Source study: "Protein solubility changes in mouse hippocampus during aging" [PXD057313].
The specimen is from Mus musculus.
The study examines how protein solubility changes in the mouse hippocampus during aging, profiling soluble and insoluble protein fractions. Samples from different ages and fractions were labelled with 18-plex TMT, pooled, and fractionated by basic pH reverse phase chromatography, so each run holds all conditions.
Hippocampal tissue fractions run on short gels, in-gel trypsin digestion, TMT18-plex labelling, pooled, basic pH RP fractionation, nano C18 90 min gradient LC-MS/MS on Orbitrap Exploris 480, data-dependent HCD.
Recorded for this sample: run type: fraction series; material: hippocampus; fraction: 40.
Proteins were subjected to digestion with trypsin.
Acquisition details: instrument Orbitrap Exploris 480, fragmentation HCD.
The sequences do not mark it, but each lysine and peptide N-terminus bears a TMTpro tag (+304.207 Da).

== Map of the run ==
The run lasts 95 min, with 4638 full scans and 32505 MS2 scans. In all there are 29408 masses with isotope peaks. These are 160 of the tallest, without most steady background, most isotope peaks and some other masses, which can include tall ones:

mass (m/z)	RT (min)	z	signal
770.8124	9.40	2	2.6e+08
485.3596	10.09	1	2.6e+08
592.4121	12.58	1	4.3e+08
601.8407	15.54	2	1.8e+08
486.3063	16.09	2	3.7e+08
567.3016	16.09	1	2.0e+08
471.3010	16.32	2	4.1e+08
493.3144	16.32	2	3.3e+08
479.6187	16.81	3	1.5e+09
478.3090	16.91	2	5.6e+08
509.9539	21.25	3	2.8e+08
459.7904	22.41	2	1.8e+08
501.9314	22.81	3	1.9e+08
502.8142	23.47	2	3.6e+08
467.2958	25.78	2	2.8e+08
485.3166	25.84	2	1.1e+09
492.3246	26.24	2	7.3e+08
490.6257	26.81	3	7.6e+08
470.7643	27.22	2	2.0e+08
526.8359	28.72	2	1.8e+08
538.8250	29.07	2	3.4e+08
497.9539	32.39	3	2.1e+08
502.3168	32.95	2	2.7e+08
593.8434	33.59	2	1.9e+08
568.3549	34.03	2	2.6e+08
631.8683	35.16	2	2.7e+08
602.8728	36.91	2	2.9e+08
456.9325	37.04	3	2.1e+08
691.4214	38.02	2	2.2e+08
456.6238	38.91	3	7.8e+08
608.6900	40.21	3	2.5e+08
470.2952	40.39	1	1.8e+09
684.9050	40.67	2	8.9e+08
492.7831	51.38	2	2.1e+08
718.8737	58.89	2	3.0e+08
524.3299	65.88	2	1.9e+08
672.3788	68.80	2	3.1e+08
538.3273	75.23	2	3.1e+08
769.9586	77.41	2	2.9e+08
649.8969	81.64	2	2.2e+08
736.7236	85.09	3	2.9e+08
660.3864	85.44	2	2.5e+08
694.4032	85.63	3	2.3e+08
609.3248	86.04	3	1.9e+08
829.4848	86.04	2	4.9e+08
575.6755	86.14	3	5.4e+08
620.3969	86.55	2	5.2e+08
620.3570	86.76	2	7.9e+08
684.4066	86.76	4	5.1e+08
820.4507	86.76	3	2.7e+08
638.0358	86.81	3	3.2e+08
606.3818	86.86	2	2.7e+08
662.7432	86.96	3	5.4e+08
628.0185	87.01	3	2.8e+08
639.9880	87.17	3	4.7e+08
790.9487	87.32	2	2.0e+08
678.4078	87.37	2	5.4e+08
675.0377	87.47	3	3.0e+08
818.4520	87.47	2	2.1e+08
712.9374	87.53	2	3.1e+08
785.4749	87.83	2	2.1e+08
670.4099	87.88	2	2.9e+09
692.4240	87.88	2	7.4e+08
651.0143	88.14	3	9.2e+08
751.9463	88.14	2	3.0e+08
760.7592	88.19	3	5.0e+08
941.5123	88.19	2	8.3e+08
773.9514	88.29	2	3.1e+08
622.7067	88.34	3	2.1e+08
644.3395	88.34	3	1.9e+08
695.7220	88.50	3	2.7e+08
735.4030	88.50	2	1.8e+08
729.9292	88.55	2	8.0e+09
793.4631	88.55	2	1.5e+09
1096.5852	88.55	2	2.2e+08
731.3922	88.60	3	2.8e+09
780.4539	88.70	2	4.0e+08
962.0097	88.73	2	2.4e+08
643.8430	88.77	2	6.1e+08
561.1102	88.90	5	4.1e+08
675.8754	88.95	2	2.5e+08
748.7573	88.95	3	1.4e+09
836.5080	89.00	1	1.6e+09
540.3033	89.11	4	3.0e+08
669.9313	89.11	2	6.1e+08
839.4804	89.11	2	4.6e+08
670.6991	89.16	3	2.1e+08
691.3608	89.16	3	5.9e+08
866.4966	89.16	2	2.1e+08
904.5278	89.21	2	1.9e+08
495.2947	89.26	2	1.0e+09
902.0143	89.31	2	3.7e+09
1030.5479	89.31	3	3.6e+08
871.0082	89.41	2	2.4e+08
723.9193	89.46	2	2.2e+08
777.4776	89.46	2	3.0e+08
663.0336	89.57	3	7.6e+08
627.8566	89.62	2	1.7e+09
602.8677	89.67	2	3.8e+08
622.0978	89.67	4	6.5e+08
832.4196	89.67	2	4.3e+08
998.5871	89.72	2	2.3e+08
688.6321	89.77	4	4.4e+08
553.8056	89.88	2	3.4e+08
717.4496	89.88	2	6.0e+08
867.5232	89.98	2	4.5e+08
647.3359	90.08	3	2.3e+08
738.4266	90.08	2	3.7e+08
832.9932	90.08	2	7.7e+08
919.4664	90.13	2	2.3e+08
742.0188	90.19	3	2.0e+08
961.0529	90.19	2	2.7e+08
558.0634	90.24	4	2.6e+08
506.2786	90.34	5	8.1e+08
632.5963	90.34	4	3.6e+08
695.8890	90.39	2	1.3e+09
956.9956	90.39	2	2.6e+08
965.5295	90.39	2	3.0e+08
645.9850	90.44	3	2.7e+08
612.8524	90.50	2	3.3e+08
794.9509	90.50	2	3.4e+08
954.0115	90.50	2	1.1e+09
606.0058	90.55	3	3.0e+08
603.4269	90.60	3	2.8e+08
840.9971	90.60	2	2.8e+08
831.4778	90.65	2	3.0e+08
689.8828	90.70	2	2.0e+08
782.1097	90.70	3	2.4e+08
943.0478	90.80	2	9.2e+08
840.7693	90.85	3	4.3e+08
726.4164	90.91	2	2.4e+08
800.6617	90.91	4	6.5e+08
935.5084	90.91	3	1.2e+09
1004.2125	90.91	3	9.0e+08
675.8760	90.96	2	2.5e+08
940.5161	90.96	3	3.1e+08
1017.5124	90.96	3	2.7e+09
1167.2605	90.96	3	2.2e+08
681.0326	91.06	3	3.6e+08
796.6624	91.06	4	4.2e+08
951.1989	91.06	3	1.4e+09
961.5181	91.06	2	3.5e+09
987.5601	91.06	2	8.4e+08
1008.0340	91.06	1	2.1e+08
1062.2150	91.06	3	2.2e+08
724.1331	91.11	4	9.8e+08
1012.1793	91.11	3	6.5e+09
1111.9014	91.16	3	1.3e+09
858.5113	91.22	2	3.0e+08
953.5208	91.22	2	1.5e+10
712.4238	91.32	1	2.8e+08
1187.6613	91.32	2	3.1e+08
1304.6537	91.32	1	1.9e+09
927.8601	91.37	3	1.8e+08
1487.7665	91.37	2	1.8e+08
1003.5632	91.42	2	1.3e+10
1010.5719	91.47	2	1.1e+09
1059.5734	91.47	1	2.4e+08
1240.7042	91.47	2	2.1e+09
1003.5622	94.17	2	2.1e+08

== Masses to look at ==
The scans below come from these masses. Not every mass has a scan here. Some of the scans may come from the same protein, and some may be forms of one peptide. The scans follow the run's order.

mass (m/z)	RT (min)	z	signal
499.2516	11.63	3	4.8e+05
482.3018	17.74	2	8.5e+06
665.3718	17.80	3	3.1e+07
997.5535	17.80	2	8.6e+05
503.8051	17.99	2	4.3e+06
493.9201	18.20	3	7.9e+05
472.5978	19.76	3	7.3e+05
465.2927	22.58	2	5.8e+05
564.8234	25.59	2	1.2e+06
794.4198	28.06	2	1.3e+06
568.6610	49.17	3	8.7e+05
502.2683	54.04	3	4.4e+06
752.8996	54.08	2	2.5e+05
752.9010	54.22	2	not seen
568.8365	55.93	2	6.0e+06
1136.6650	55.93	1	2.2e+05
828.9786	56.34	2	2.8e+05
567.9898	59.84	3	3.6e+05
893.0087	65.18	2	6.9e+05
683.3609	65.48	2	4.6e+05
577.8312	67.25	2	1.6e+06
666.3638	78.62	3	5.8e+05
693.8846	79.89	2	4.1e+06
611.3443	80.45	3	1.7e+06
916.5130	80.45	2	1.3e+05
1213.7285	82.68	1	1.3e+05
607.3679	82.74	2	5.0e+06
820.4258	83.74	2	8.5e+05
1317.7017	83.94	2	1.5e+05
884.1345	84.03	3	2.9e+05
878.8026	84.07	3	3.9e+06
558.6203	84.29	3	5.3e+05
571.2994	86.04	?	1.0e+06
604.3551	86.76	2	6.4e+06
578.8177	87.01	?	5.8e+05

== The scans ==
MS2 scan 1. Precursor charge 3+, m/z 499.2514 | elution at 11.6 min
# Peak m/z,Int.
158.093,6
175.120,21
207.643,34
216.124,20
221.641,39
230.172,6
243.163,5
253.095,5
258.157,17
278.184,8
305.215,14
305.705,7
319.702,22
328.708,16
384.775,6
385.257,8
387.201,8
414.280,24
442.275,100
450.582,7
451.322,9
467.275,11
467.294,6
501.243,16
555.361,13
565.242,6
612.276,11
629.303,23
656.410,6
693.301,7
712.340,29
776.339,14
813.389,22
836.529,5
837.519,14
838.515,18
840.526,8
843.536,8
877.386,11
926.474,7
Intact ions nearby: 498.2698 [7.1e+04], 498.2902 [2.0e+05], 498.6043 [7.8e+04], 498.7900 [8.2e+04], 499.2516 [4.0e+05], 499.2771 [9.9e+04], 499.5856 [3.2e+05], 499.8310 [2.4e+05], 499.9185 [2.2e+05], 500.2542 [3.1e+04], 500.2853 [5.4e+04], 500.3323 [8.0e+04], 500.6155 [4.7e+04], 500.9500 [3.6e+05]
Ranking:
1. HLTM[Oxidation]QNEM[Oxidation]R (prob. 0.99)
From: Plasminogen receptor (KT) (Plgrkt, Q9D3P8)
Annotation: y1-NH3 = 158.093; y1 = 175.120; b1++ = 221.641; y2-CH4SO = 258.157; b2++ = 278.184; tag ion = 305.215; b3-H2O++ = 319.702; b3++ = 328.708; y3-CH4SO = 387.201; a1 = 414.280; b1 = 442.275; y4-CH4SO = 501.243; b2 = 555.361; y4 = 565.242; y5-CH4SO = 629.303; b3 = 656.410; y5 = 693.301; y6-CH4SO = 776.339; y7-CH4SO = 877.386

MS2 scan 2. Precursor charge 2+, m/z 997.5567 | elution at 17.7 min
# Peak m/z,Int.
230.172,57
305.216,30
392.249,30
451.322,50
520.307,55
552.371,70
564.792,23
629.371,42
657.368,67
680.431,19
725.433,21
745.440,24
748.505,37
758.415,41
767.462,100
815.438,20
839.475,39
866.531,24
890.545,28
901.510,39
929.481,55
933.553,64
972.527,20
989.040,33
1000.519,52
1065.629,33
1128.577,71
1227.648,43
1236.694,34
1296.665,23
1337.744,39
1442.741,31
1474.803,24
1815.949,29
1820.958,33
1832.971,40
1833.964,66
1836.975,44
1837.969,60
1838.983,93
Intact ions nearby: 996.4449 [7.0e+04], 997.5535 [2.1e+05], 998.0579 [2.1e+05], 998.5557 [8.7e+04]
Ranking:
1. SQHTGNAQVSQTK (prob. 0.99)
From: ATP-dependent RNA helicase DDX1 (Ddx1, Q91VR5)
Annotation: tag ion = 305.216; b1 = 392.249; y1 = 451.322; b2 = 520.307; y2 = 552.371; b8++ = 564.792; a3 = 629.371; b3 = 657.368; y3 = 680.431; b4 = 758.415; y4 = 767.462; b5 = 815.438; y5 = 866.531; b6 = 929.481; a7 = 972.527; parent-NH3++ = 989.040; b7 = 1000.519; y7 = 1065.629; b8 = 1128.577; b9 = 1227.648; y9 = 1236.694; b10-H2O = 1296.665; y10 = 1337.744; b11 = 1442.741; y11 = 1474.803

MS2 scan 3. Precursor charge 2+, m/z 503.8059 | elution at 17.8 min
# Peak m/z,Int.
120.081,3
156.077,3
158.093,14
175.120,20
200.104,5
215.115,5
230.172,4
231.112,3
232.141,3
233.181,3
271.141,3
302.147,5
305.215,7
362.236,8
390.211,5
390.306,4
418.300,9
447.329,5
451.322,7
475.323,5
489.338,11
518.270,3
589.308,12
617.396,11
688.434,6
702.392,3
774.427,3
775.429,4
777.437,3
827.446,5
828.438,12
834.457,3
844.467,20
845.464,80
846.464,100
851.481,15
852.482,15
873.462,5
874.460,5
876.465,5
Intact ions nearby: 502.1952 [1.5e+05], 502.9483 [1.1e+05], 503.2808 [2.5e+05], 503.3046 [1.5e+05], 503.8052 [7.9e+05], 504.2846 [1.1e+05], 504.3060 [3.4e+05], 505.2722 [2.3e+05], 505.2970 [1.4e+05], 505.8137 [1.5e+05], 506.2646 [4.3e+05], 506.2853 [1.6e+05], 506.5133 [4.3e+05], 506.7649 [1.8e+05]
Ranking:
1. IAQASGR (prob. 0.99)
From: Disco interacting protein 2 homolog C (Dip2c, E9PWR4)
Annotation: y1-NH3 = 158.093; y1 = 175.120; y2-NH3 = 215.115; y2 = 232.141; int AQA = 271.141; y3-NH3 = 302.147; tag ion = 305.215; y4 = 390.211; a1 = 390.306; b1 = 418.300; b2 = 489.338; y5 = 518.270; y6 = 589.308; b3 = 617.396; b4 = 688.434

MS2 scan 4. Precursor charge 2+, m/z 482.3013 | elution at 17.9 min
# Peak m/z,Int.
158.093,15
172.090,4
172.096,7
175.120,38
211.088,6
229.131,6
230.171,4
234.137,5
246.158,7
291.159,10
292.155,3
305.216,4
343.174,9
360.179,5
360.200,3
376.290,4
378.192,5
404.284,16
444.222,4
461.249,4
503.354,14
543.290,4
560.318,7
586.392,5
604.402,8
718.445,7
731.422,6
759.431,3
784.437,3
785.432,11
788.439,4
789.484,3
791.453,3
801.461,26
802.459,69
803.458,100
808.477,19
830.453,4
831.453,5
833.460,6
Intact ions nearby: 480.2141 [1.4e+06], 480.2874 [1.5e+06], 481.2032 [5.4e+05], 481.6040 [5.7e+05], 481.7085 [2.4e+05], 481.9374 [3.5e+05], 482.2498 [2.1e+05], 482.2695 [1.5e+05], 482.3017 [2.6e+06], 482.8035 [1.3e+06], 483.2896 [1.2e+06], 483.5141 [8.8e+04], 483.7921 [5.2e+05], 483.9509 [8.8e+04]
Ranking:
1. VLSGGAR (prob. 0.35)
From: Uncharacterized protein (Dlst, Q8BHN4), if the peptide is right
Annotation: y1-NH3 = 158.093; y4-NH3++ = 172.090; y1 = 175.120; y2-NH3 = 229.131; y2 = 246.158; tag ion = 305.216; y4-NH3 = 343.174; y4 = 360.200; a1 = 376.290; b1 = 404.284; y6-NH3 = 543.290; y6 = 560.318; b3-H2O = 586.392; b3 = 604.402; b5 = 718.445; b6 = 789.484

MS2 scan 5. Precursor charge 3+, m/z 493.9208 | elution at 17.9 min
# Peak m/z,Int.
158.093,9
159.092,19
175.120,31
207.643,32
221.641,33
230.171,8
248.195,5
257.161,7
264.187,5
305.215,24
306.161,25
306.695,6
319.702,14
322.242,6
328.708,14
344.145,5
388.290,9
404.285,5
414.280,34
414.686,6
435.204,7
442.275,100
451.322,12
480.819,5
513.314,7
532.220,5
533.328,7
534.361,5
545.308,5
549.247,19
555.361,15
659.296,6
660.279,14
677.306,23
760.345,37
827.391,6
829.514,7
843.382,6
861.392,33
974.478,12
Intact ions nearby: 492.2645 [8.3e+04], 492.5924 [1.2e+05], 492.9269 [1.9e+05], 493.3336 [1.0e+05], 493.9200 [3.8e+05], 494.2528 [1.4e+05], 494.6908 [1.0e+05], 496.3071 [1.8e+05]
Relative to scan 1, the neutral mass is about 15.99 Da lighter. Recurring here: scan 1's b1, b1++, b2, b3++ and y1. Moved by the same mass: that scan's y4 to 549.247, y5 to 677.306.
Ranking:
1. HLTM[Oxidation]QNEMR (prob. 0.99)
From: Plasminogen receptor (KT) (Plgrkt, Q9D3P8)
Annotation: y1-NH3 = 158.093; y1 = 175.120; b1++ = 221.641; tag ion = 305.215; y2 = 306.161; b3-H2O++ = 319.702; b3++ = 328.708; a1 = 414.280; y3 = 435.204; b1 = 442.275; y4-NH3 = 532.220; y4 = 549.247; b2 = 555.361; y5-H2O = 659.296; y5-NH3 = 660.279; y5 = 677.306; y6-CH4SO = 760.345; y7-CH4SO = 861.392; y8-CH4SO = 974.478

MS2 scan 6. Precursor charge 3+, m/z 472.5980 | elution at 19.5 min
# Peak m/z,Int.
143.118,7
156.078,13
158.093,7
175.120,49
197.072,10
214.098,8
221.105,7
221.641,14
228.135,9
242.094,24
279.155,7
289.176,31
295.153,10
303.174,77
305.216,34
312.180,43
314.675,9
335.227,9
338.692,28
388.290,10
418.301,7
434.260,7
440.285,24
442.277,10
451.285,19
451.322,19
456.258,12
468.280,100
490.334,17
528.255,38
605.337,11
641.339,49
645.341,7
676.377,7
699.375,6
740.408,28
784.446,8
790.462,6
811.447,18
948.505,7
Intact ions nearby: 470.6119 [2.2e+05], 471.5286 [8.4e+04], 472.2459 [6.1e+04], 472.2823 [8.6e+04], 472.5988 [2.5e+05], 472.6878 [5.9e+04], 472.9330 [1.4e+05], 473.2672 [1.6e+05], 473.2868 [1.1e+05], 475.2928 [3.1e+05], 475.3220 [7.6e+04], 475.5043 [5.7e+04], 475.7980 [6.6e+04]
Ranking:
1. YHAVISEHR (prob. 0.99)
From: Coiled-coil domain-containing protein 127 (Ccdc127, Q3TC33)
Annotation: y1-NH3 = 158.093; y1 = 175.120; y2-NH3 = 295.153; b2++ = 303.174; tag ion = 305.216; y2 = 312.180; b3++ = 338.692; a1 = 440.285; b1 = 468.280; y4 = 528.255; b2 = 605.337; y5 = 641.339; b3 = 676.377; y6 = 740.408; y7 = 811.447; y8 = 948.505

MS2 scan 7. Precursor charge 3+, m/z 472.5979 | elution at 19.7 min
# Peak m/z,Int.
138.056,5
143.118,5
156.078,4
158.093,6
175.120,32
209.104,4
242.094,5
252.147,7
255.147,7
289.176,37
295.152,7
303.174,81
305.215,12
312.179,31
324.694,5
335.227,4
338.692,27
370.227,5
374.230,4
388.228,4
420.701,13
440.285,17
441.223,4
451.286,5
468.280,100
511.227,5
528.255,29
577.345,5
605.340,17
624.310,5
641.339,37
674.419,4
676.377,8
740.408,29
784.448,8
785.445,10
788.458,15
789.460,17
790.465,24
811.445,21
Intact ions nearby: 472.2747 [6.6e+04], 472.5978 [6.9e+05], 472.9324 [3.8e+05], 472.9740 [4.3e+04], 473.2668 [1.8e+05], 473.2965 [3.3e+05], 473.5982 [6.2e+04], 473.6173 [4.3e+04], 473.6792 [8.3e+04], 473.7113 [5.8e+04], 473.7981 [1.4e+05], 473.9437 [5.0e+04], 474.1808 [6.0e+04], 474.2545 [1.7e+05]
The same precursor as scan 6 and at about the same time. The peaks in common include that scan's b3, b3++, y1, y2, y4, y5, y6 and y7.
Ranking:
1. YHAVISEHR (prob. 0.99)
From: Coiled-coil domain-containing protein 127 (Ccdc127, Q3TC33)
Annotation: y1-NH3 = 158.093; y1 = 175.120; int HA = 209.104; y2-NH3 = 295.152; b2++ = 303.174; tag ion = 305.215; y2 = 312.179; b3++ = 338.692; b4++ = 388.228; a1 = 440.285; y3 = 441.223; b1 = 468.280; y4-NH3 = 511.227; y4 = 528.255; a2 = 577.345; b2 = 605.340; y5-NH3 = 624.310; y5 = 641.339; b3 = 676.377; y6 = 740.408; y7 = 811.445

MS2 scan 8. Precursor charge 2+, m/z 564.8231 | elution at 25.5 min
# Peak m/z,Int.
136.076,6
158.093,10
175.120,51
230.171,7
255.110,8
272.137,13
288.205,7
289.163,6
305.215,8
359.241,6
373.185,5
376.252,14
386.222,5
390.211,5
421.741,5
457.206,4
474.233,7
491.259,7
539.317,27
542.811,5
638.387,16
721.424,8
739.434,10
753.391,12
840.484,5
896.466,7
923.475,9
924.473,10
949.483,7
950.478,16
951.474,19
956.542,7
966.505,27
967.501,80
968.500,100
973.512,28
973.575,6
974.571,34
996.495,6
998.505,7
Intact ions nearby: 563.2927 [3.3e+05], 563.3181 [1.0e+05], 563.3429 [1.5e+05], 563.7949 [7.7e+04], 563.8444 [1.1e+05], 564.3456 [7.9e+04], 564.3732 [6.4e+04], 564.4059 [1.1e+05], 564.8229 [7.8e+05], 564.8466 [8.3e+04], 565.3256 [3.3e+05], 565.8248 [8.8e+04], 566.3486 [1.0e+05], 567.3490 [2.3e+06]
Ranking:
1. AYVTTNR (prob. 0.99)
From: Arf-GAP with coiled-coil, ANK repeat and PH domain-containing protein (Acap3, Q6NXL5)
Annotation: Y immonium = 136.076; y1-NH3 = 158.093; y1 = 175.120; y2-NH3 = 272.137; y2 = 289.163; tag ion = 305.215; y3-NH3 = 373.185; b1 = 376.252; y3 = 390.211; y4-NH3 = 474.233; y4 = 491.259; b2 = 539.317; b3 = 638.387; b4-H2O = 721.424; b4 = 739.434; y6 = 753.391; b5 = 840.484

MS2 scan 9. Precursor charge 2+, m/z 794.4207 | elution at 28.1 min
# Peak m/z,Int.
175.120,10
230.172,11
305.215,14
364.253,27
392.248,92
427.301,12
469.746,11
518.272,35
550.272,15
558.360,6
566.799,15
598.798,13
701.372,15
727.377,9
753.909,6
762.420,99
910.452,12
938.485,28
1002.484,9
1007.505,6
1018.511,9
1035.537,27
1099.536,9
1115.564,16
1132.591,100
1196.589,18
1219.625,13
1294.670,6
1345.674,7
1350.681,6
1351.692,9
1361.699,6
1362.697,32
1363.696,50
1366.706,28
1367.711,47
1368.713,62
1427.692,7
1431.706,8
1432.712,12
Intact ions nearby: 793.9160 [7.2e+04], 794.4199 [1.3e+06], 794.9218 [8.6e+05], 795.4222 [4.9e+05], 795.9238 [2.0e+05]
Ranking:
1. SPPPGM[Oxidation]GLNQNR (prob. 0.90)
From: Splicing factor, proline- and glutamine-rich (Sfpq, Q8VIJ6)
Annotation: y1 = 175.120; tag ion = 305.215; a1 = 364.253; b1 = 392.248; y10-CH4SO++ = 518.272; y10++ = 550.272; a3 = 558.360; y11-CH4SO++ = 566.799; y11++ = 598.798; y6 = 701.372; parent-CH4SO++ = 762.420; y9-CH4SO = 938.485; y9 = 1002.484; y10-CH4SO = 1035.537; y10 = 1099.536; y11-CH4SO = 1132.591; y11 = 1196.589

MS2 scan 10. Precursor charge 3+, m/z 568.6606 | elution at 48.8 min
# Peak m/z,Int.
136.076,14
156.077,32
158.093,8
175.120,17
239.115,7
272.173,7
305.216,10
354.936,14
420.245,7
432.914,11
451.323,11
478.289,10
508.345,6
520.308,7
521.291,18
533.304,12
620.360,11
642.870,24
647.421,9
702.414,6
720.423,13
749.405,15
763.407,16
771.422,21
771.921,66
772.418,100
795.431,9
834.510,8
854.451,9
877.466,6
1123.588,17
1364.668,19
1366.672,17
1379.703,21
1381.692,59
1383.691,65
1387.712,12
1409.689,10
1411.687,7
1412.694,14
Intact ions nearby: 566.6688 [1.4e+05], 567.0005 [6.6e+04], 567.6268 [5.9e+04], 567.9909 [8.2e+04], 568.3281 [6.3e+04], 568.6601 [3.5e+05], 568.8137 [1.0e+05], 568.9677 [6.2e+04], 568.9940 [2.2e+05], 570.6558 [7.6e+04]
Ranking:
1. DTVEQYKGR (prob. 0.99)
From: Unconventional myosin-Id (Myo1d, Q5SYD0)
Annotation: Y immonium = 136.076; y1-NH3 = 158.093; y1 = 175.120; tag ion = 305.216; b1 = 420.245; y5++ = 478.289; b2 = 521.291; b3 = 620.360; y8++ = 642.870; y3-NH3 = 647.421; b4 = 749.405; b5 = 877.466

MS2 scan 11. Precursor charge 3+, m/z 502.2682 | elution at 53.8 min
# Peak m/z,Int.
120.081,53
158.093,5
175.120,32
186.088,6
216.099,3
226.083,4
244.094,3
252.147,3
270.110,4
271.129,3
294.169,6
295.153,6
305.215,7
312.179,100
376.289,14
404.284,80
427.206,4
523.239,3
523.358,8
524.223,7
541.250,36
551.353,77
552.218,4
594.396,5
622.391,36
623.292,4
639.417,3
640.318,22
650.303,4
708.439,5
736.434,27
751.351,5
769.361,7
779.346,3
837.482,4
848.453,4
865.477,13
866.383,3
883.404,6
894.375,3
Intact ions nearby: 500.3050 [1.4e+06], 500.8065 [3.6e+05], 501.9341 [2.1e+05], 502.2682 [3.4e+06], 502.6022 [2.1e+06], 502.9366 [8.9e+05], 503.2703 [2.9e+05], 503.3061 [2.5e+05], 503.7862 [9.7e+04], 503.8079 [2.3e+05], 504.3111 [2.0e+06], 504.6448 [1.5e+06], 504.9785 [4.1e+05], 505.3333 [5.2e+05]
Ranking:
1. VFANEVNDHR (prob. 0.99)
From: Microtubule-actin cross-linking factor 1, isoforms 1/2/3/4 (Macf1, Q9QXZ0)
Annotation: F immonium = 120.081; y1-NH3 = 158.093; y1 = 175.120; int AN = 186.088; int NE-CO = 216.099; int NE-H2O = 226.083; int NE = 244.094; y4++ = 271.129; y2-H2O = 294.169; y2-NH3 = 295.153; tag ion = 305.215; y2 = 312.179; a1 = 376.289; b1 = 404.284; y3 = 427.206; y4-H2O = 523.239; a2 = 523.358; y4-NH3 = 524.223; y4 = 541.250; b2 = 551.353; a3 = 594.396; b3 = 622.391; y5-NH3 = 623.292; y5 = 640.318; a4 = 708.439; b4 = 736.434; y6-H2O = 751.351; y6 = 769.361; a5 = 837.482; b5-NH3 = 848.453; b5 = 865.477; y7-NH3 = 866.383; y7 = 883.404

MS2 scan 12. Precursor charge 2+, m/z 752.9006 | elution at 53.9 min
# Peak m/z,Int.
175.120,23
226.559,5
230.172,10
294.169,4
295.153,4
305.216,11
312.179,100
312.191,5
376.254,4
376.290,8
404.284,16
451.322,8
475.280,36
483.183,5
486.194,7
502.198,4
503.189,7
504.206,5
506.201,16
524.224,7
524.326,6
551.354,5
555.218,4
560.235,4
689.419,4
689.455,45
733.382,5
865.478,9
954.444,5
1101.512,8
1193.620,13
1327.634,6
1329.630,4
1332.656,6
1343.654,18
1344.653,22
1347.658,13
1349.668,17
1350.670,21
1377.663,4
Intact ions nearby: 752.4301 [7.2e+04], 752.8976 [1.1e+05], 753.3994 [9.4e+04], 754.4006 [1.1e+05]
Same neutral mass as scan 11, in a different charge state and at about the same time. Recurring here: that scan's b1, b2, b5, y1 and y2.
Ranking:
1. VFANEVNDHR (prob. 0.99)
From: Microtubule-actin cross-linking factor 1, isoforms 1/2/3/4 (Macf1, Q9QXZ0)
Annotation: y1 = 175.120; y2-H2O = 294.169; y2-NH3 = 295.153; tag ion = 305.216; y2 = 312.179; a1 = 376.290; b1 = 404.284; y4-NH3 = 524.224; b2 = 551.354; b5 = 865.478; y8 = 954.444; y9 = 1101.512; b8 = 1193.620

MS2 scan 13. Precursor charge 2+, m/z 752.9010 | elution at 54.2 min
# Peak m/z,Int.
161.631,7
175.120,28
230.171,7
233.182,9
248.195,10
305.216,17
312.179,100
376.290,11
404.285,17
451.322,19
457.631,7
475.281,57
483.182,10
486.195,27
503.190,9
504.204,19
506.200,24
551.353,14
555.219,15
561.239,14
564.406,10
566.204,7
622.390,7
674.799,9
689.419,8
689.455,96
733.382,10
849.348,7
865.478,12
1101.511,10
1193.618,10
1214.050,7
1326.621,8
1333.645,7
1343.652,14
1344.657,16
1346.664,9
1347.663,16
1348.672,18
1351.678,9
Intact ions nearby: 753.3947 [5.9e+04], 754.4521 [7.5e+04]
The same precursor as scan 12 and at about the same time. The peaks in common include scan 12's b1, b2, b5, b8, y1, y2 and y9.
Ranking:
1. VFANEVNDHR (prob. 0.99)
From: Microtubule-actin cross-linking factor 1, isoforms 1/2/3/4 (Macf1, Q9QXZ0)
Annotation: y1 = 175.120; tag ion = 305.216; y2 = 312.179; a1 = 376.290; b1 = 404.285; b2 = 551.353; b3 = 622.390; b5 = 865.478; y9 = 1101.511; b8 = 1193.618

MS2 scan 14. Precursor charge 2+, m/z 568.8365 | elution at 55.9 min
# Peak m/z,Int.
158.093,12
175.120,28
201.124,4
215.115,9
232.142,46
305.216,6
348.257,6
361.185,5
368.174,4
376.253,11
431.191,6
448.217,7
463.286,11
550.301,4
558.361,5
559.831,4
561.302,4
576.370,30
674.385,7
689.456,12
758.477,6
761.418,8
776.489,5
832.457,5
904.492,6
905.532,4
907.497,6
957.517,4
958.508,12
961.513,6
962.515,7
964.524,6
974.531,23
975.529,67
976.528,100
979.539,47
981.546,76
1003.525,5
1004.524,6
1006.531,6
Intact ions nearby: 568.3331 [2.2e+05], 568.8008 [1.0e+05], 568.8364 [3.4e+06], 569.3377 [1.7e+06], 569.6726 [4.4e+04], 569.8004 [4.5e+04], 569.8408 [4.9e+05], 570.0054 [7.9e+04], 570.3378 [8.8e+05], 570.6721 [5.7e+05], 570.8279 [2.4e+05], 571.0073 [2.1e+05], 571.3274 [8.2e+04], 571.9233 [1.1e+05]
Ranking:
1. ASLISEGR (prob. 0.99)
From: Synaptotagmin-3 (Syt3, O35681)
Annotation: y1-NH3 = 158.093; y1 = 175.120; y2-NH3 = 215.115; y2 = 232.142; tag ion = 305.216; a1 = 348.257; y3 = 361.185; b1 = 376.253; y4-NH3 = 431.191; y4 = 448.217; b2 = 463.286; b3-H2O = 558.361; parent-H2O++ = 559.831; y5 = 561.302; b3 = 576.370; y6 = 674.385; b4 = 689.456; b5-H2O = 758.477; y7 = 761.418; b5 = 776.489; b6 = 905.532

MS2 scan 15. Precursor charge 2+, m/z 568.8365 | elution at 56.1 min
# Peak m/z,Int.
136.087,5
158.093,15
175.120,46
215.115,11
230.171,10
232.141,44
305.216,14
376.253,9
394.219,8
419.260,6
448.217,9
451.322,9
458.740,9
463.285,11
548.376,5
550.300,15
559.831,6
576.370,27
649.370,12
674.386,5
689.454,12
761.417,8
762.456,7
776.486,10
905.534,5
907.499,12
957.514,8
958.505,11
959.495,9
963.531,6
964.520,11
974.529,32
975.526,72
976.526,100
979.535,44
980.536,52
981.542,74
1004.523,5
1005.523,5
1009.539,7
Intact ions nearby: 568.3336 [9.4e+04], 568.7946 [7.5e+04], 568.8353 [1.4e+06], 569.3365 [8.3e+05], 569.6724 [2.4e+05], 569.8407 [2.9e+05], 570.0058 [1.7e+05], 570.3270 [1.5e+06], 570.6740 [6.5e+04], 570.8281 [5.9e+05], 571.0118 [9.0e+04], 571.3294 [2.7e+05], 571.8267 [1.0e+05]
The same precursor as scan 14 and at about the same time. Shared peaks include scan 14's b4, b5, b6, y1, y2, y4, y6 and y7.
Ranking:
1. ASLISEGR (prob. 0.99)
From: Synaptotagmin-3 (Syt3, O35681)
Annotation: y1-NH3 = 158.093; y1 = 175.120; y2-NH3 = 215.115; y2 = 232.141; tag ion = 305.216; b1 = 376.253; y4 = 448.217; b2 = 463.285; a3 = 548.376; parent-H2O++ = 559.831; b3 = 576.370; y6 = 674.386; b4 = 689.454; y7 = 761.417; b5 = 776.486; b6 = 905.534

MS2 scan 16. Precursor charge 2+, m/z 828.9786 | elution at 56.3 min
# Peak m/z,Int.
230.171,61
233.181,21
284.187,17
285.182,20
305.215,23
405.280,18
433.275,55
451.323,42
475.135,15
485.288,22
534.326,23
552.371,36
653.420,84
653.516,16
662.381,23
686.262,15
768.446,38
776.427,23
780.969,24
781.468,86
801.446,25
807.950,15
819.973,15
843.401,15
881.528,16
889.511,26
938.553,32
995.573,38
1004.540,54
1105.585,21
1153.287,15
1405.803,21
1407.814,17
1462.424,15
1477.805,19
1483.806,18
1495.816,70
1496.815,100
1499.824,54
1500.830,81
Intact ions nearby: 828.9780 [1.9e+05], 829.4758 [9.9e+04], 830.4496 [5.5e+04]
Ranking:
1. GATQGGLDTTK (prob. 0.99)
From: Perilipin-4 (Plin4, O88492)
Annotation: tag ion = 305.215; a2 = 405.280; b2 = 433.275; y1 = 451.323; b3 = 534.326; y2 = 552.371; y3 = 653.420; b4 = 662.381; y4 = 768.446; b6 = 776.427; parent-H2O++ = 819.973; y5 = 881.528; b7 = 889.511; y6 = 938.553; y7 = 995.573; b8 = 1004.540; b9 = 1105.585

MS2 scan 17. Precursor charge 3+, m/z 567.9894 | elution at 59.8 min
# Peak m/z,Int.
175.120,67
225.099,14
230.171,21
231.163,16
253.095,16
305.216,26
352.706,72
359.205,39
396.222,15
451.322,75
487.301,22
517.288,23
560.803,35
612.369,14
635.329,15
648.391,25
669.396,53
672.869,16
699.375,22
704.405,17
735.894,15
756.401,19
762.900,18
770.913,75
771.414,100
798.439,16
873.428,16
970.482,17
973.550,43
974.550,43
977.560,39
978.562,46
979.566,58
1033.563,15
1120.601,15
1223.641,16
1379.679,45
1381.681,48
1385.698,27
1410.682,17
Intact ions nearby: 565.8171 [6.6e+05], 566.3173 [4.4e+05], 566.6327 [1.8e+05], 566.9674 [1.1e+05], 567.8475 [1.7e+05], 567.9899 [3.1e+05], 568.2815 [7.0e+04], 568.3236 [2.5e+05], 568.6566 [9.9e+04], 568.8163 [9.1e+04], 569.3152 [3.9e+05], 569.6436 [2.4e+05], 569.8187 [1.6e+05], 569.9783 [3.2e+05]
Ranking:
1. RQDSLESMK (prob. 0.99)
From: Desmoplakin (Dsp, E9Q557)
Annotation: b1++ = 231.163; tag ion = 305.216; b3++ = 352.706; b4++ = 396.222; y1 = 451.322; b6++ = 517.288; b7++ = 560.803; y3 = 669.396; b3 = 704.405; y4 = 798.439; b6 = 1033.563; b7 = 1120.601; y8-H2O = 1223.641

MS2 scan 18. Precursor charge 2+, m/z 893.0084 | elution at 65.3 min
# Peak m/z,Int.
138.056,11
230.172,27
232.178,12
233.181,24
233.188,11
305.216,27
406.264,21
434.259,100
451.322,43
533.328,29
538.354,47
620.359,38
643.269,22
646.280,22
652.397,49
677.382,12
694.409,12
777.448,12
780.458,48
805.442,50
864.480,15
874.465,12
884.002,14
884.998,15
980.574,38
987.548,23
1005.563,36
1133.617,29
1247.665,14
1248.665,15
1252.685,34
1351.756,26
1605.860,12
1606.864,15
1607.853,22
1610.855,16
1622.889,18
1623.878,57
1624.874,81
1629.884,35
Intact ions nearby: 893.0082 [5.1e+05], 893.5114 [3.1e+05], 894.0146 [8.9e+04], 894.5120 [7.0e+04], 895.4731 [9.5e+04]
Ranking:
1. EVSGQSLQNSK (prob. 0.99)
From: Sharpin (Sharpin, Q91WA6)
Annotation: tag ion = 305.216; a1 = 406.264; b1 = 434.259; y1 = 451.322; b2 = 533.328; y2 = 538.354; b3 = 620.359; y3 = 652.397; b4 = 677.382; a5 = 777.448; y4 = 780.458; b5 = 805.442; b6-H2O = 874.465; parent-H2O++ = 884.002; y6 = 980.574; b7-H2O = 987.548; b7 = 1005.563; b8 = 1133.617; b9 = 1247.665; b9 isotope = 1248.665; y9 = 1252.685; y10 = 1351.756

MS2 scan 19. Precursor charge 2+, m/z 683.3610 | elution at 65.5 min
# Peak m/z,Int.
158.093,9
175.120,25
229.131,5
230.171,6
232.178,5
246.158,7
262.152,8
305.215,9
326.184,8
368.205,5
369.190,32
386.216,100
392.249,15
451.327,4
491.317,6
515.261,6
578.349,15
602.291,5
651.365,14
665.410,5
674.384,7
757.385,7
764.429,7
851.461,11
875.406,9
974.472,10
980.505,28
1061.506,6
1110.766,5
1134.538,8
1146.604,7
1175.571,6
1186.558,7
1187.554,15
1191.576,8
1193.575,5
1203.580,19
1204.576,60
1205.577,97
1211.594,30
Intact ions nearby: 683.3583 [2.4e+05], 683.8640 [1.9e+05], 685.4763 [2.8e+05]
Ranking:
1. SVSWSEPGGR (prob. 0.99)
From: Metabotropic glutamate receptor 1 (Grm1, P97772)
Annotation: y1-NH3 = 158.093; y1 = 175.120; tag ion = 305.215; y4-H2O = 368.205; y4-NH3 = 369.190; y4 = 386.216; b1 = 392.249; b2 = 491.317; y5 = 515.261; b3 = 578.349; y6 = 602.291; b4 = 764.429; b5 = 851.461; y8 = 875.406; y9 = 974.472; b6 = 980.505

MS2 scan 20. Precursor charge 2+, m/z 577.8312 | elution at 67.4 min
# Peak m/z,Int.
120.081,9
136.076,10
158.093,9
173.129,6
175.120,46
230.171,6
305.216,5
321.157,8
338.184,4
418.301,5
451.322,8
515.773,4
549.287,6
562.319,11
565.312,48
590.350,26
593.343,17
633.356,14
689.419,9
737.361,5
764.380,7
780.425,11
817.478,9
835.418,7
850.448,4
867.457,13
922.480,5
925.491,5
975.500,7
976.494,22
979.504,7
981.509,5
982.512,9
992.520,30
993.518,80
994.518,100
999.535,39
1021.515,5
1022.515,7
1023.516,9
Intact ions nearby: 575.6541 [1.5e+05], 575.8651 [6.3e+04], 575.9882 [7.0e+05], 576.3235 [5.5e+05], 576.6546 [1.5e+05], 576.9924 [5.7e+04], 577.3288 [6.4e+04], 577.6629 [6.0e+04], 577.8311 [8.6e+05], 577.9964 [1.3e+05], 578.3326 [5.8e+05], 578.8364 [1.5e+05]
Ranking:
1. QEAFSIR (prob. 0.70)
2. LGDVQYR (prob. 0.10)
Different peptides fit this precursor.
From: Desmoplakin (Dsp, E9Q557), if the peptide is right
Annotation, assuming the first: F immonium = 120.081; y1-NH3 = 158.093; y1 = 175.120; tag ion = 305.216; b2 = 562.319; y5 = 593.343; b3 = 633.356; b4 = 780.425; b5 = 867.457

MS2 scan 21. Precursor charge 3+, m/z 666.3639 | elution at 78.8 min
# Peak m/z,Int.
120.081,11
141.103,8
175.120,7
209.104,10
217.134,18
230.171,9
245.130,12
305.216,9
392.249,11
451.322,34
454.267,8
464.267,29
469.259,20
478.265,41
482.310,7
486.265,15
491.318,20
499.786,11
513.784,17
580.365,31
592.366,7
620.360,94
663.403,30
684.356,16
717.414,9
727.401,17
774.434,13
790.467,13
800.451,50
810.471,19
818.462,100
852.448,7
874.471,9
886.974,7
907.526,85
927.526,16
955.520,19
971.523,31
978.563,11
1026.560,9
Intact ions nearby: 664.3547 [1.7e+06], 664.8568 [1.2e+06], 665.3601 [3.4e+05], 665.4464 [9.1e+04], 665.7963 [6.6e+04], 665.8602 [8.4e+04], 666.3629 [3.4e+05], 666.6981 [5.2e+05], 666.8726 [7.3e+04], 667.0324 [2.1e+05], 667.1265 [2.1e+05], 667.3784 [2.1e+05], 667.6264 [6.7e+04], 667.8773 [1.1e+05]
Ranking:
1. SVEPTHAPFM[Oxidation]EK (prob. 0.99)
From: Microtubule-actin cross-linking factor 1, isoforms 1/2/3/4 (Macf1, Q9QXZ0)
Annotation: F immonium = 120.081; int HA = 209.104; int PF-CO = 217.134; int PF = 245.130; tag ion = 305.216; b1 = 392.249; y1 = 451.322; y5-CH4SO++ = 454.267; b6-H2O++ = 469.259; b6++ = 478.265; y5++ = 486.265; b2 = 491.318; b7++ = 513.784; y2 = 580.365; a3 = 592.366; b3 = 620.360; y3-CH4SO = 663.403; b4 = 717.414; y3 = 727.401; a5 = 790.467; b5-H2O = 800.451; y4-CH4SO = 810.471; b5 = 818.462; y4 = 874.471; y5-CH4SO = 907.526; a6 = 927.526; b6 = 955.520; y5 = 971.523; y6-CH4SO = 978.563; b7 = 1026.560

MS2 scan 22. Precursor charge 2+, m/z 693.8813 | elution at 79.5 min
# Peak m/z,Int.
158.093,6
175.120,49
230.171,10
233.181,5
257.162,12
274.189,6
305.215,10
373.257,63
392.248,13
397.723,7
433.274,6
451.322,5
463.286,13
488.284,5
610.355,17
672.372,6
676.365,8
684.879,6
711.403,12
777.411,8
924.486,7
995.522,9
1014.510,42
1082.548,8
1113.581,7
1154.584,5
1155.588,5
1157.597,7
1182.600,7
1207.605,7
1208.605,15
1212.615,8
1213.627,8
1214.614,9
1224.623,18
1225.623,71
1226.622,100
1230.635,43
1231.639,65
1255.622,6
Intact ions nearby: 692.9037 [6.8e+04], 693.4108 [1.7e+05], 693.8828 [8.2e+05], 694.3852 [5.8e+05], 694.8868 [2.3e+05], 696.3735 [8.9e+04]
Ranking:
1. SAFTTSDVVR (prob. 0.99)
From: Metabotropic glutamate receptor 1 (Grm1, P97772)
Annotation: y1-NH3 = 158.093; y1 = 175.120; y2-NH3 = 257.162; y2 = 274.189; tag ion = 305.215; y3 = 373.257; b1 = 392.248; b2 = 463.286; y4 = 488.284; b3 = 610.355; y6 = 676.365; parent-H2O++ = 684.879; b4 = 711.403; y7 = 777.411; y8 = 924.486; y9 = 995.522; b7 = 1014.510; b8 = 1113.581

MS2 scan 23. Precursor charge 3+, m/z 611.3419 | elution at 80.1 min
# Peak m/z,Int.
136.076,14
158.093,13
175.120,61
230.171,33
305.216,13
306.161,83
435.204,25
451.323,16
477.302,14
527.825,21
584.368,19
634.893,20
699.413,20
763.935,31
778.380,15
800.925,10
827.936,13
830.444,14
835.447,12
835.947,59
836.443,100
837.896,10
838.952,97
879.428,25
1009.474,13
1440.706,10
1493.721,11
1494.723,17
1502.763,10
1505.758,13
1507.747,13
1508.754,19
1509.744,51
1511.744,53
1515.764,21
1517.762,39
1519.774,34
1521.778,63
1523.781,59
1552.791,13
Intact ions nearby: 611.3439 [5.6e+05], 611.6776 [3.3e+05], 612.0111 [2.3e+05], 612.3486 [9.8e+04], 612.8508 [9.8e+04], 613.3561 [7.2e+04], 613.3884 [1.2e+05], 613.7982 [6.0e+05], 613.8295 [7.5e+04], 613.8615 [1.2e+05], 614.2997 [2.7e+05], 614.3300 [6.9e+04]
Ranking:
1. SKETLTEEMR (prob. 0.99)
From: Protein phosphatase 1 regulatory subunit 21 (Ppp1r21, Q3TDD9)
Annotation: y1-NH3 = 158.093; y1 = 175.120; tag ion = 305.216; y2 = 306.161; y3 = 435.204; b3++ = 477.302; b4++ = 527.825; b5++ = 584.368; b6++ = 634.893; b7++ = 699.413; b8++ = 763.935; y6 = 778.380; y7 = 879.428

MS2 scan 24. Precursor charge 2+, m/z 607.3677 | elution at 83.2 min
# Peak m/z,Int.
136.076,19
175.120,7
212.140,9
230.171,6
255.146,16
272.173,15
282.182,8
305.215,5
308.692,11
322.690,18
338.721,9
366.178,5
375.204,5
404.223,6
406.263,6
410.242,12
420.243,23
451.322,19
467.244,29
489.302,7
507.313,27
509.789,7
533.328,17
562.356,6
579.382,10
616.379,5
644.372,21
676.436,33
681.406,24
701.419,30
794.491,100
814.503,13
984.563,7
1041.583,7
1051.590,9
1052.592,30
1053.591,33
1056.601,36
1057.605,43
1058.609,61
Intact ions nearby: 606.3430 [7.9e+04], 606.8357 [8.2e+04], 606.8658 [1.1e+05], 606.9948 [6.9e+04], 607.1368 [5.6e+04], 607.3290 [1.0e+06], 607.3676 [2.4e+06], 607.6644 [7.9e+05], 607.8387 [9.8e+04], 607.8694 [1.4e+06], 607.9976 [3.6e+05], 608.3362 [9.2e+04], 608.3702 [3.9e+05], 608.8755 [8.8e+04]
Ranking:
1. DLPAIQPR (prob. 0.99)
From: Pyridoxal phosphate homeostasis protein (Plpbp, Q9Z2Y8)
Annotation: y1 = 175.120; y2-NH3 = 255.146; y2 = 272.173; int LPA = 282.182; tag ion = 305.215; int PAIQ = 410.242; b1 = 420.243; b2 = 533.328; y6 = 681.406; b4 = 701.419; y7 = 794.491; b5 = 814.503

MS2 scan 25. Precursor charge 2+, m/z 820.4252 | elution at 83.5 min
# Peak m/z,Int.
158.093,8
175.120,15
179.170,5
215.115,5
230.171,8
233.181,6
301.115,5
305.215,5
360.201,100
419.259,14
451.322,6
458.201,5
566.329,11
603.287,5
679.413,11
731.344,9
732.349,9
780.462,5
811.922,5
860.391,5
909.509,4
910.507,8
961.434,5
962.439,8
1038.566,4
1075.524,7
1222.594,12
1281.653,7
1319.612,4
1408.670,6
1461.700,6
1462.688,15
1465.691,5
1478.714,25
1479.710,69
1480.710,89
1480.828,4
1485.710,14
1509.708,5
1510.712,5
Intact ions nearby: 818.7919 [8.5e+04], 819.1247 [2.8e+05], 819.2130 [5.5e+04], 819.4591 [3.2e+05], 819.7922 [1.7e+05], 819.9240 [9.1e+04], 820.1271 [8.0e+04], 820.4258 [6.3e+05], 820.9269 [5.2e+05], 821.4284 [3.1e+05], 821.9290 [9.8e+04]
Ranking:
1. NFLTEQGADGAGR (prob. 0.99)
From: Neurogenic differentiation factor 2 (Neurod2, Q62414)
Annotation: y1-NH3 = 158.093; y1 = 175.120; y2-NH3 = 215.115; int GADG = 301.115; tag ion = 305.215; y4 = 360.201; b1 = 419.259; y5-NH3 = 458.201; b2 = 566.329; y7 = 603.287; b3 = 679.413; y8 = 731.344; b4 = 780.462; y9 = 860.391; b5 = 909.509; y10 = 961.434

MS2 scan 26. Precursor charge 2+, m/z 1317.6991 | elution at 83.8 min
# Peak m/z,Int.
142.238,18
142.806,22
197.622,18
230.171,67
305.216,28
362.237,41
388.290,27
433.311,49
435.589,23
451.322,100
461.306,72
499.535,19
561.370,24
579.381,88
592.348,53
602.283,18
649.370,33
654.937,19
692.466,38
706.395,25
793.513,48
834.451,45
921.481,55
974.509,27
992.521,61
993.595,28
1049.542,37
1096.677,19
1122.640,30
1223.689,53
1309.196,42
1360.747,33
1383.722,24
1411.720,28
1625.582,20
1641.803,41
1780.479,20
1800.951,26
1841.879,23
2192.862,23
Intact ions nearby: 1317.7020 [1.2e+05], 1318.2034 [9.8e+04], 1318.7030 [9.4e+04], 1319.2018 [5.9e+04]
Ranking:
1. GVMGGQSAGPQHTEAETIQK (prob. 0.99)
From: General vesicular transport factor p115 (Uso1, Q9Z1Z0)
Annotation: tag ion = 305.216; b1 = 362.237; a2 = 433.311; y1 = 451.322; b2 = 461.306; y2-H2O = 561.370; y2 = 579.381; b3 = 592.348; b4 = 649.370; y3 = 692.466; b5 = 706.395; y4 = 793.513; b6 = 834.451; b7 = 921.481; b8-H2O = 974.509; b8 = 992.521; y6 = 993.595; b9 = 1049.542; y7 = 1122.640; y8 = 1223.689; parent-NH3++ = 1309.196; y9 = 1360.747; a12 = 1383.722; b12 = 1411.720; b14 = 1641.803; y14 = 1800.951; b16 = 1841.879

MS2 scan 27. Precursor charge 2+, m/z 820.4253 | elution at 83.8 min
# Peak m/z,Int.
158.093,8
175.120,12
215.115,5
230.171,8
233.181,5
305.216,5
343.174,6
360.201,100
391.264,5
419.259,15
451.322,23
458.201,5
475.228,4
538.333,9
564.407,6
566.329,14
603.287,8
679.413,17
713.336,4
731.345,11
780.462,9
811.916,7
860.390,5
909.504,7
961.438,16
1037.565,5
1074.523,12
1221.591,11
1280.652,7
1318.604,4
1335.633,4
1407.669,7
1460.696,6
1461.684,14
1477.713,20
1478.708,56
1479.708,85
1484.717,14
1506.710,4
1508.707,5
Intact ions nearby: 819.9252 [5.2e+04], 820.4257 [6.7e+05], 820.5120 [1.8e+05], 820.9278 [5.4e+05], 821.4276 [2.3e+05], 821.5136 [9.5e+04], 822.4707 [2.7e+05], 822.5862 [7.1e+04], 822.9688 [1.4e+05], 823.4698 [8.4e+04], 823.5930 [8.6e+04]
The same precursor as scan 25 and at about the same time. Recurring here: that scan's b4, b5, y1, y4, y7, y8, y9 and y10.
Ranking:
1. NFLTEQGADGAGR (prob. 0.99)
From: Neurogenic differentiation factor 2 (Neurod2, Q62414)
Annotation: y1-NH3 = 158.093; y1 = 175.120; y2-NH3 = 215.115; tag ion = 305.216; y4-NH3 = 343.174; y4 = 360.201; a1 = 391.264; b1 = 419.259; y5-NH3 = 458.201; y5 = 475.228; a2 = 538.333; b2 = 566.329; y7 = 603.287; b3 = 679.413; y8-H2O = 713.336; y8 = 731.345; b4 = 780.462; parent-NH3++ = 811.916; y9 = 860.390; b5 = 909.504; y10 = 961.438; b6 = 1037.565; y11 = 1074.523; y12 = 1221.591; b9 = 1280.652

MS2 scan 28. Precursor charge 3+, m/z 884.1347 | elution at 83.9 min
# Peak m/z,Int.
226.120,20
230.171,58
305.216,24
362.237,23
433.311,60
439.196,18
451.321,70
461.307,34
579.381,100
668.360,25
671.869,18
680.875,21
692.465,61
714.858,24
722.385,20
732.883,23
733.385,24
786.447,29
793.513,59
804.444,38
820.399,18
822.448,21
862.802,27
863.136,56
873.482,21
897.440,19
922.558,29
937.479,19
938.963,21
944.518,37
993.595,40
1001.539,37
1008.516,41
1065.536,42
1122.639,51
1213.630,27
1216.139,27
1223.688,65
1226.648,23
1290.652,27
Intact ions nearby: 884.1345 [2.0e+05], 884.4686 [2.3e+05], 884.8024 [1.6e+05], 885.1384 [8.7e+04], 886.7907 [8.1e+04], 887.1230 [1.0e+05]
Relative to scan 26, the neutral mass is about 16.00 Da heavier. The peaks in common include scan 26's b2, y1, y2, y3, y4, y6, y7 and y8. Shifted by that mass: scan 26's b5 to 722.385, b7 to 937.479, b8 to 1008.516, b9 to 1065.536.
Ranking:
1. GVM[Oxidation]GGQSAGPQHTEAETIQK (prob. 0.99)
From: General vesicular transport factor p115 (Uso1, Q9Z1Z0)
Annotation: int PQ = 226.120; tag ion = 305.216; b1 = 362.237; a2 = 433.311; int HTEA = 439.196; y1 = 451.321; b2 = 461.307; y2 = 579.381; y9-H2O++ = 671.869; y9++ = 680.875; y3 = 692.465; b5 = 722.385; b6-CH4SO = 786.447; y4 = 793.513; b14-H2O++ = 820.399; parent-CH4SO+++ = 862.802; parent-CH4SO+++ isotope = 863.136; b7-CH4SO = 873.482; y5 = 922.558; b7 = 937.479; b8-CH4SO = 944.518; y6 = 993.595; b9-CH4SO = 1001.539; b8 = 1008.516; b9 = 1065.536; y7 = 1122.639; y8 = 1223.688; b11-CH4SO = 1226.648; b11 = 1290.652

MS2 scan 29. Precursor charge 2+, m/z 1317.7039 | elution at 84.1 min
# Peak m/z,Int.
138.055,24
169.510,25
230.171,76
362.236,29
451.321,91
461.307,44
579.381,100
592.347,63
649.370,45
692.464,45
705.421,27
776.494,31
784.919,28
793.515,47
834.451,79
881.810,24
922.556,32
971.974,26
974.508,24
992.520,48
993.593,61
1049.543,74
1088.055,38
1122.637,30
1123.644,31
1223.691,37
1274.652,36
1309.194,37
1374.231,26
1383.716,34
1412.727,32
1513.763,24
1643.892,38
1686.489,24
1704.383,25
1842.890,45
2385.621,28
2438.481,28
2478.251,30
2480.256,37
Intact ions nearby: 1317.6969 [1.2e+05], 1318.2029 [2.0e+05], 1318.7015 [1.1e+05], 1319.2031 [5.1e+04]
Same precursor as scan 26 and at about the same time. Recurring here: that scan's b9, y1, y2, y3, y4, y6, y7 and y8.
Ranking:
1. GVMGGQSAGPQHTEAETIQK (prob. 0.99)
From: General vesicular transport factor p115 (Uso1, Q9Z1Z0)
Annotation: b1 = 362.236; y1 = 451.321; b2 = 461.307; y2 = 579.381; b3 = 592.347; b4 = 649.370; y3 = 692.464; y4-NH3 = 776.494; y11-NH3++ = 784.919; y4 = 793.515; b6 = 834.451; y5 = 922.556; b17++ = 971.974; b8-H2O = 974.508; b8 = 992.520; y6 = 993.593; b9 = 1049.543; y7 = 1122.637; y7 isotope = 1123.644; y8 = 1223.691; b11 = 1274.652; parent-NH3++ = 1309.194

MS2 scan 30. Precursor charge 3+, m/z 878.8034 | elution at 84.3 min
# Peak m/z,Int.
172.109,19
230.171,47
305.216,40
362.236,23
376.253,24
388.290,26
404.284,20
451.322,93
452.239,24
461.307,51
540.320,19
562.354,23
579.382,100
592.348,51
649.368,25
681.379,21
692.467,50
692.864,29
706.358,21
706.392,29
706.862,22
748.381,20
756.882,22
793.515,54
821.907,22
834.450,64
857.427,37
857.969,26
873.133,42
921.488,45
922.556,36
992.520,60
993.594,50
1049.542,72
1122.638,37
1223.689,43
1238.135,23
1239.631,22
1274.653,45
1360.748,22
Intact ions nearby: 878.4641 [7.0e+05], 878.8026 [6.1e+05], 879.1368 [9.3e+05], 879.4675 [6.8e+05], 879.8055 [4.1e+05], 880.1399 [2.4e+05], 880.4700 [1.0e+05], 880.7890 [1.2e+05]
Same neutral mass as scan 26, in a different charge state and at about the same time. Recurring here: scan 26's y1, y2, y3, y4, y6, y7, y8 and y9.
Ranking:
1. GVMGGQSAGPQHTEAETIQK (prob. 0.99)
From: General vesicular transport factor p115 (Uso1, Q9Z1Z0)
Annotation: tag ion = 305.216; b1 = 362.236; y1 = 451.322; b2 = 461.307; y2-NH3 = 562.354; y2 = 579.382; b3 = 592.348; b4 = 649.368; y3 = 692.467; b12++ = 706.358; b5 = 706.392; b12++ isotope = 706.862; b13++ = 756.882; y4 = 793.515; b6 = 834.450; parent-NH3+++ = 873.133; b7 = 921.488; y5 = 922.556; b8 = 992.520; y6 = 993.594; b9 = 1049.542; y7 = 1122.638; y8 = 1223.689; b11 = 1274.653; y9 = 1360.748

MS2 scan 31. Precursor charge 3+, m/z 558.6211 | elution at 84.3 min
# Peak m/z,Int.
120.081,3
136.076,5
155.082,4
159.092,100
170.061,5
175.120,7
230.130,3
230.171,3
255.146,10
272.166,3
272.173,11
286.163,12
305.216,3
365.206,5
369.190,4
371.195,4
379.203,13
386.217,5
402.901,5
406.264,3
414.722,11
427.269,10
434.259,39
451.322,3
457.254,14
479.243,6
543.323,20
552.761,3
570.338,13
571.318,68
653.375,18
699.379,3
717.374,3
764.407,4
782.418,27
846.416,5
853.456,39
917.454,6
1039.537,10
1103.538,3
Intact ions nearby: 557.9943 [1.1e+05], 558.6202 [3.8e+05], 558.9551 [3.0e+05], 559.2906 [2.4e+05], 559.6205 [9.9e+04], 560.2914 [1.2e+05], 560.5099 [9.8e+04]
Ranking:
1. EHWAEM[Oxidation]LANPR (prob. 0.99)
From: Synaptotagmin-3 (Syt3, O35681)
Annotation: W immonium = 159.092; y1 = 175.120; y2-NH3 = 255.146; y2 = 272.173; b2++ = 286.163; tag ion = 305.216; y3-NH3 = 369.190; b3++ = 379.203; y3 = 386.217; a1 = 406.264; b4++ = 414.722; b1 = 434.259; y4 = 457.254; b5++ = 479.243; a2 = 543.323; b6++ = 552.761; y5 = 570.338; b2 = 571.318; y6-CH4SO = 653.375; y6 = 717.374; y7-CH4SO = 782.418; y7 = 846.416; y8-CH4SO = 853.456; y8 = 917.454; y9-CH4SO = 1039.537; y9 = 1103.538

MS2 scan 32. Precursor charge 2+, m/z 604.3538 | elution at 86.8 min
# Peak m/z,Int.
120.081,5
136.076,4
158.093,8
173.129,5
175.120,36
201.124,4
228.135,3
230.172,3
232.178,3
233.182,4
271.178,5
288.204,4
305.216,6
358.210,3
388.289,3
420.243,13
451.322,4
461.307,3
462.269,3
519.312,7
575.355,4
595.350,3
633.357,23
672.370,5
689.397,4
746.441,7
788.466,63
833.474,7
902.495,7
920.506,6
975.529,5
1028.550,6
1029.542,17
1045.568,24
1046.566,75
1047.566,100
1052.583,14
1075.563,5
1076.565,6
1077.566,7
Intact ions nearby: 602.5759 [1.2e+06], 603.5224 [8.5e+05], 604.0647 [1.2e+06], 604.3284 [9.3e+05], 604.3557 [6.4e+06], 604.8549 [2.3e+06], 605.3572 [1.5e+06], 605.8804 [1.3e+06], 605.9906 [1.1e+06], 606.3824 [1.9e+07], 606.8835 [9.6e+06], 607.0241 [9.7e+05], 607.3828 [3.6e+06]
Ranking:
1. DVNLSSLR (prob. 0.99)
From: Disco interacting protein 2 homolog C (Dip2c, E9PWR4)
Annotation: y1-NH3 = 158.093; int LS-CO = 173.129; y1 = 175.120; int LS = 201.124; int NL = 228.135; y2-NH3 = 271.178; y2 = 288.204; tag ion = 305.216; y3-NH3 = 358.210; b1 = 420.243; y4 = 462.269; b2 = 519.312; y5 = 575.355; parent-H2O++ = 595.350; b3 = 633.357; y6-NH3 = 672.370; y6 = 689.397; b4 = 746.441; y7 = 788.466; b5 = 833.474; b6-H2O = 902.495; b6 = 920.506

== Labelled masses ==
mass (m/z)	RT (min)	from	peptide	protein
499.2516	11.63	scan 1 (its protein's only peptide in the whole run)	HLTM[Oxidation]QNEM[Oxidation]R	Plgrkt (rests on one peptide)
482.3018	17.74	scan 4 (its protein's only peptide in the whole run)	VLSGGAR (only a guess)	Dlst, if the peptide is right (rests on one peptide)
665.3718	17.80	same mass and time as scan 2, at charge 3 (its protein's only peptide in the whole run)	SQHTGNAQVSQTK	Ddx1 (rests on one peptide)
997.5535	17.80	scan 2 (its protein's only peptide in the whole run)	SQHTGNAQVSQTK	Ddx1 (rests on one peptide)
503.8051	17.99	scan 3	IAQASGR	Dip2c
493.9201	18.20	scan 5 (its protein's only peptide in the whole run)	HLTM[Oxidation]QNEMR	Plgrkt (rests on one peptide)
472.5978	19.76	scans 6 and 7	YHAVISEHR	Ccdc127
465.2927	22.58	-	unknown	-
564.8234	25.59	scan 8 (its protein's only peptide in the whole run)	AYVTTNR	Acap3 (rests on one peptide)
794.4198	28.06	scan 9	SPPPGM[Oxidation]GLNQNR	Sfpq
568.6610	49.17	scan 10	DTVEQYKGR	Myo1d
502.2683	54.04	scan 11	VFANEVNDHR	Macf1
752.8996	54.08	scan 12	VFANEVNDHR	Macf1
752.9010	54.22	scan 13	VFANEVNDHR	Macf1
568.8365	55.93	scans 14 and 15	ASLISEGR	Syt3
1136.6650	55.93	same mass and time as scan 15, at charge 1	ASLISEGR	Syt3
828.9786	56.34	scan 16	GATQGGLDTTK	Plin4
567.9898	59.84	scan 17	RQDSLESMK	Dsp
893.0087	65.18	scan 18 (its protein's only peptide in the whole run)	EVSGQSLQNSK	Sharpin (rests on one peptide)
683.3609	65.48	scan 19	SVSWSEPGGR	Grm1
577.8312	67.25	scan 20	QEAFSIR (uncertain)	Dsp, if the peptide is right
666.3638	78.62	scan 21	SVEPTHAPFM[Oxidation]EK	Macf1
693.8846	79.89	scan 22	SAFTTSDVVR	Grm1
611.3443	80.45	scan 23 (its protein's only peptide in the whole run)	SKETLTEEMR	Ppp1r21 (rests on one peptide)
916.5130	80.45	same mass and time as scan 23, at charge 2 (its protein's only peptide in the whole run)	SKETLTEEMR	Ppp1r21 (rests on one peptide)
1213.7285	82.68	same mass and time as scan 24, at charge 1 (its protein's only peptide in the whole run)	DLPAIQPR	Plpbp (rests on one peptide)
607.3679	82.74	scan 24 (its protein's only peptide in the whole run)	DLPAIQPR	Plpbp (rests on one peptide)
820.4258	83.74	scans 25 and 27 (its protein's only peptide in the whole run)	NFLTEQGADGAGR	Neurod2 (rests on one peptide)
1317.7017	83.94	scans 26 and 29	GVMGGQSAGPQHTEAETIQK	Uso1
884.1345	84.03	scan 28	GVM[Oxidation]GGQSAGPQHTEAETIQK	Uso1
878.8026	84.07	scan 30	GVMGGQSAGPQHTEAETIQK	Uso1
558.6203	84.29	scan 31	EHWAEM[Oxidation]LANPR	Syt3
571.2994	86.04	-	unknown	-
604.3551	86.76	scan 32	DVNLSSLR	Dip2c
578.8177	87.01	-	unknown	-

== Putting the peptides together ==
- Scans 3 and 32: 2 peptides of Disco interacting protein 2 homolog C (Dip2c, E9PWR4). These scans cover residues 608-615 and 950-956 of its 1557 residues.
- Scans 11, 12, 13 and 21: 2 peptides of Microtubule-actin cross-linking factor 1, isoforms 1/2/3/4 (Macf1, Q9QXZ0). These scans cover residues 6443-6452 and 6904-6915 of its 7354 residues.
- Scans 14, 15 and 31: 2 peptides of Synaptotagmin-3 (Syt3, O35681). These scans cover residues 470-477 and 545-555 of its 587 residues.
- Scans 19 and 22: 2 peptides of Metabotropic glutamate receptor 1 (Grm1, P97772). These scans cover residues 848-857 and 892-901 of its 1199 residues.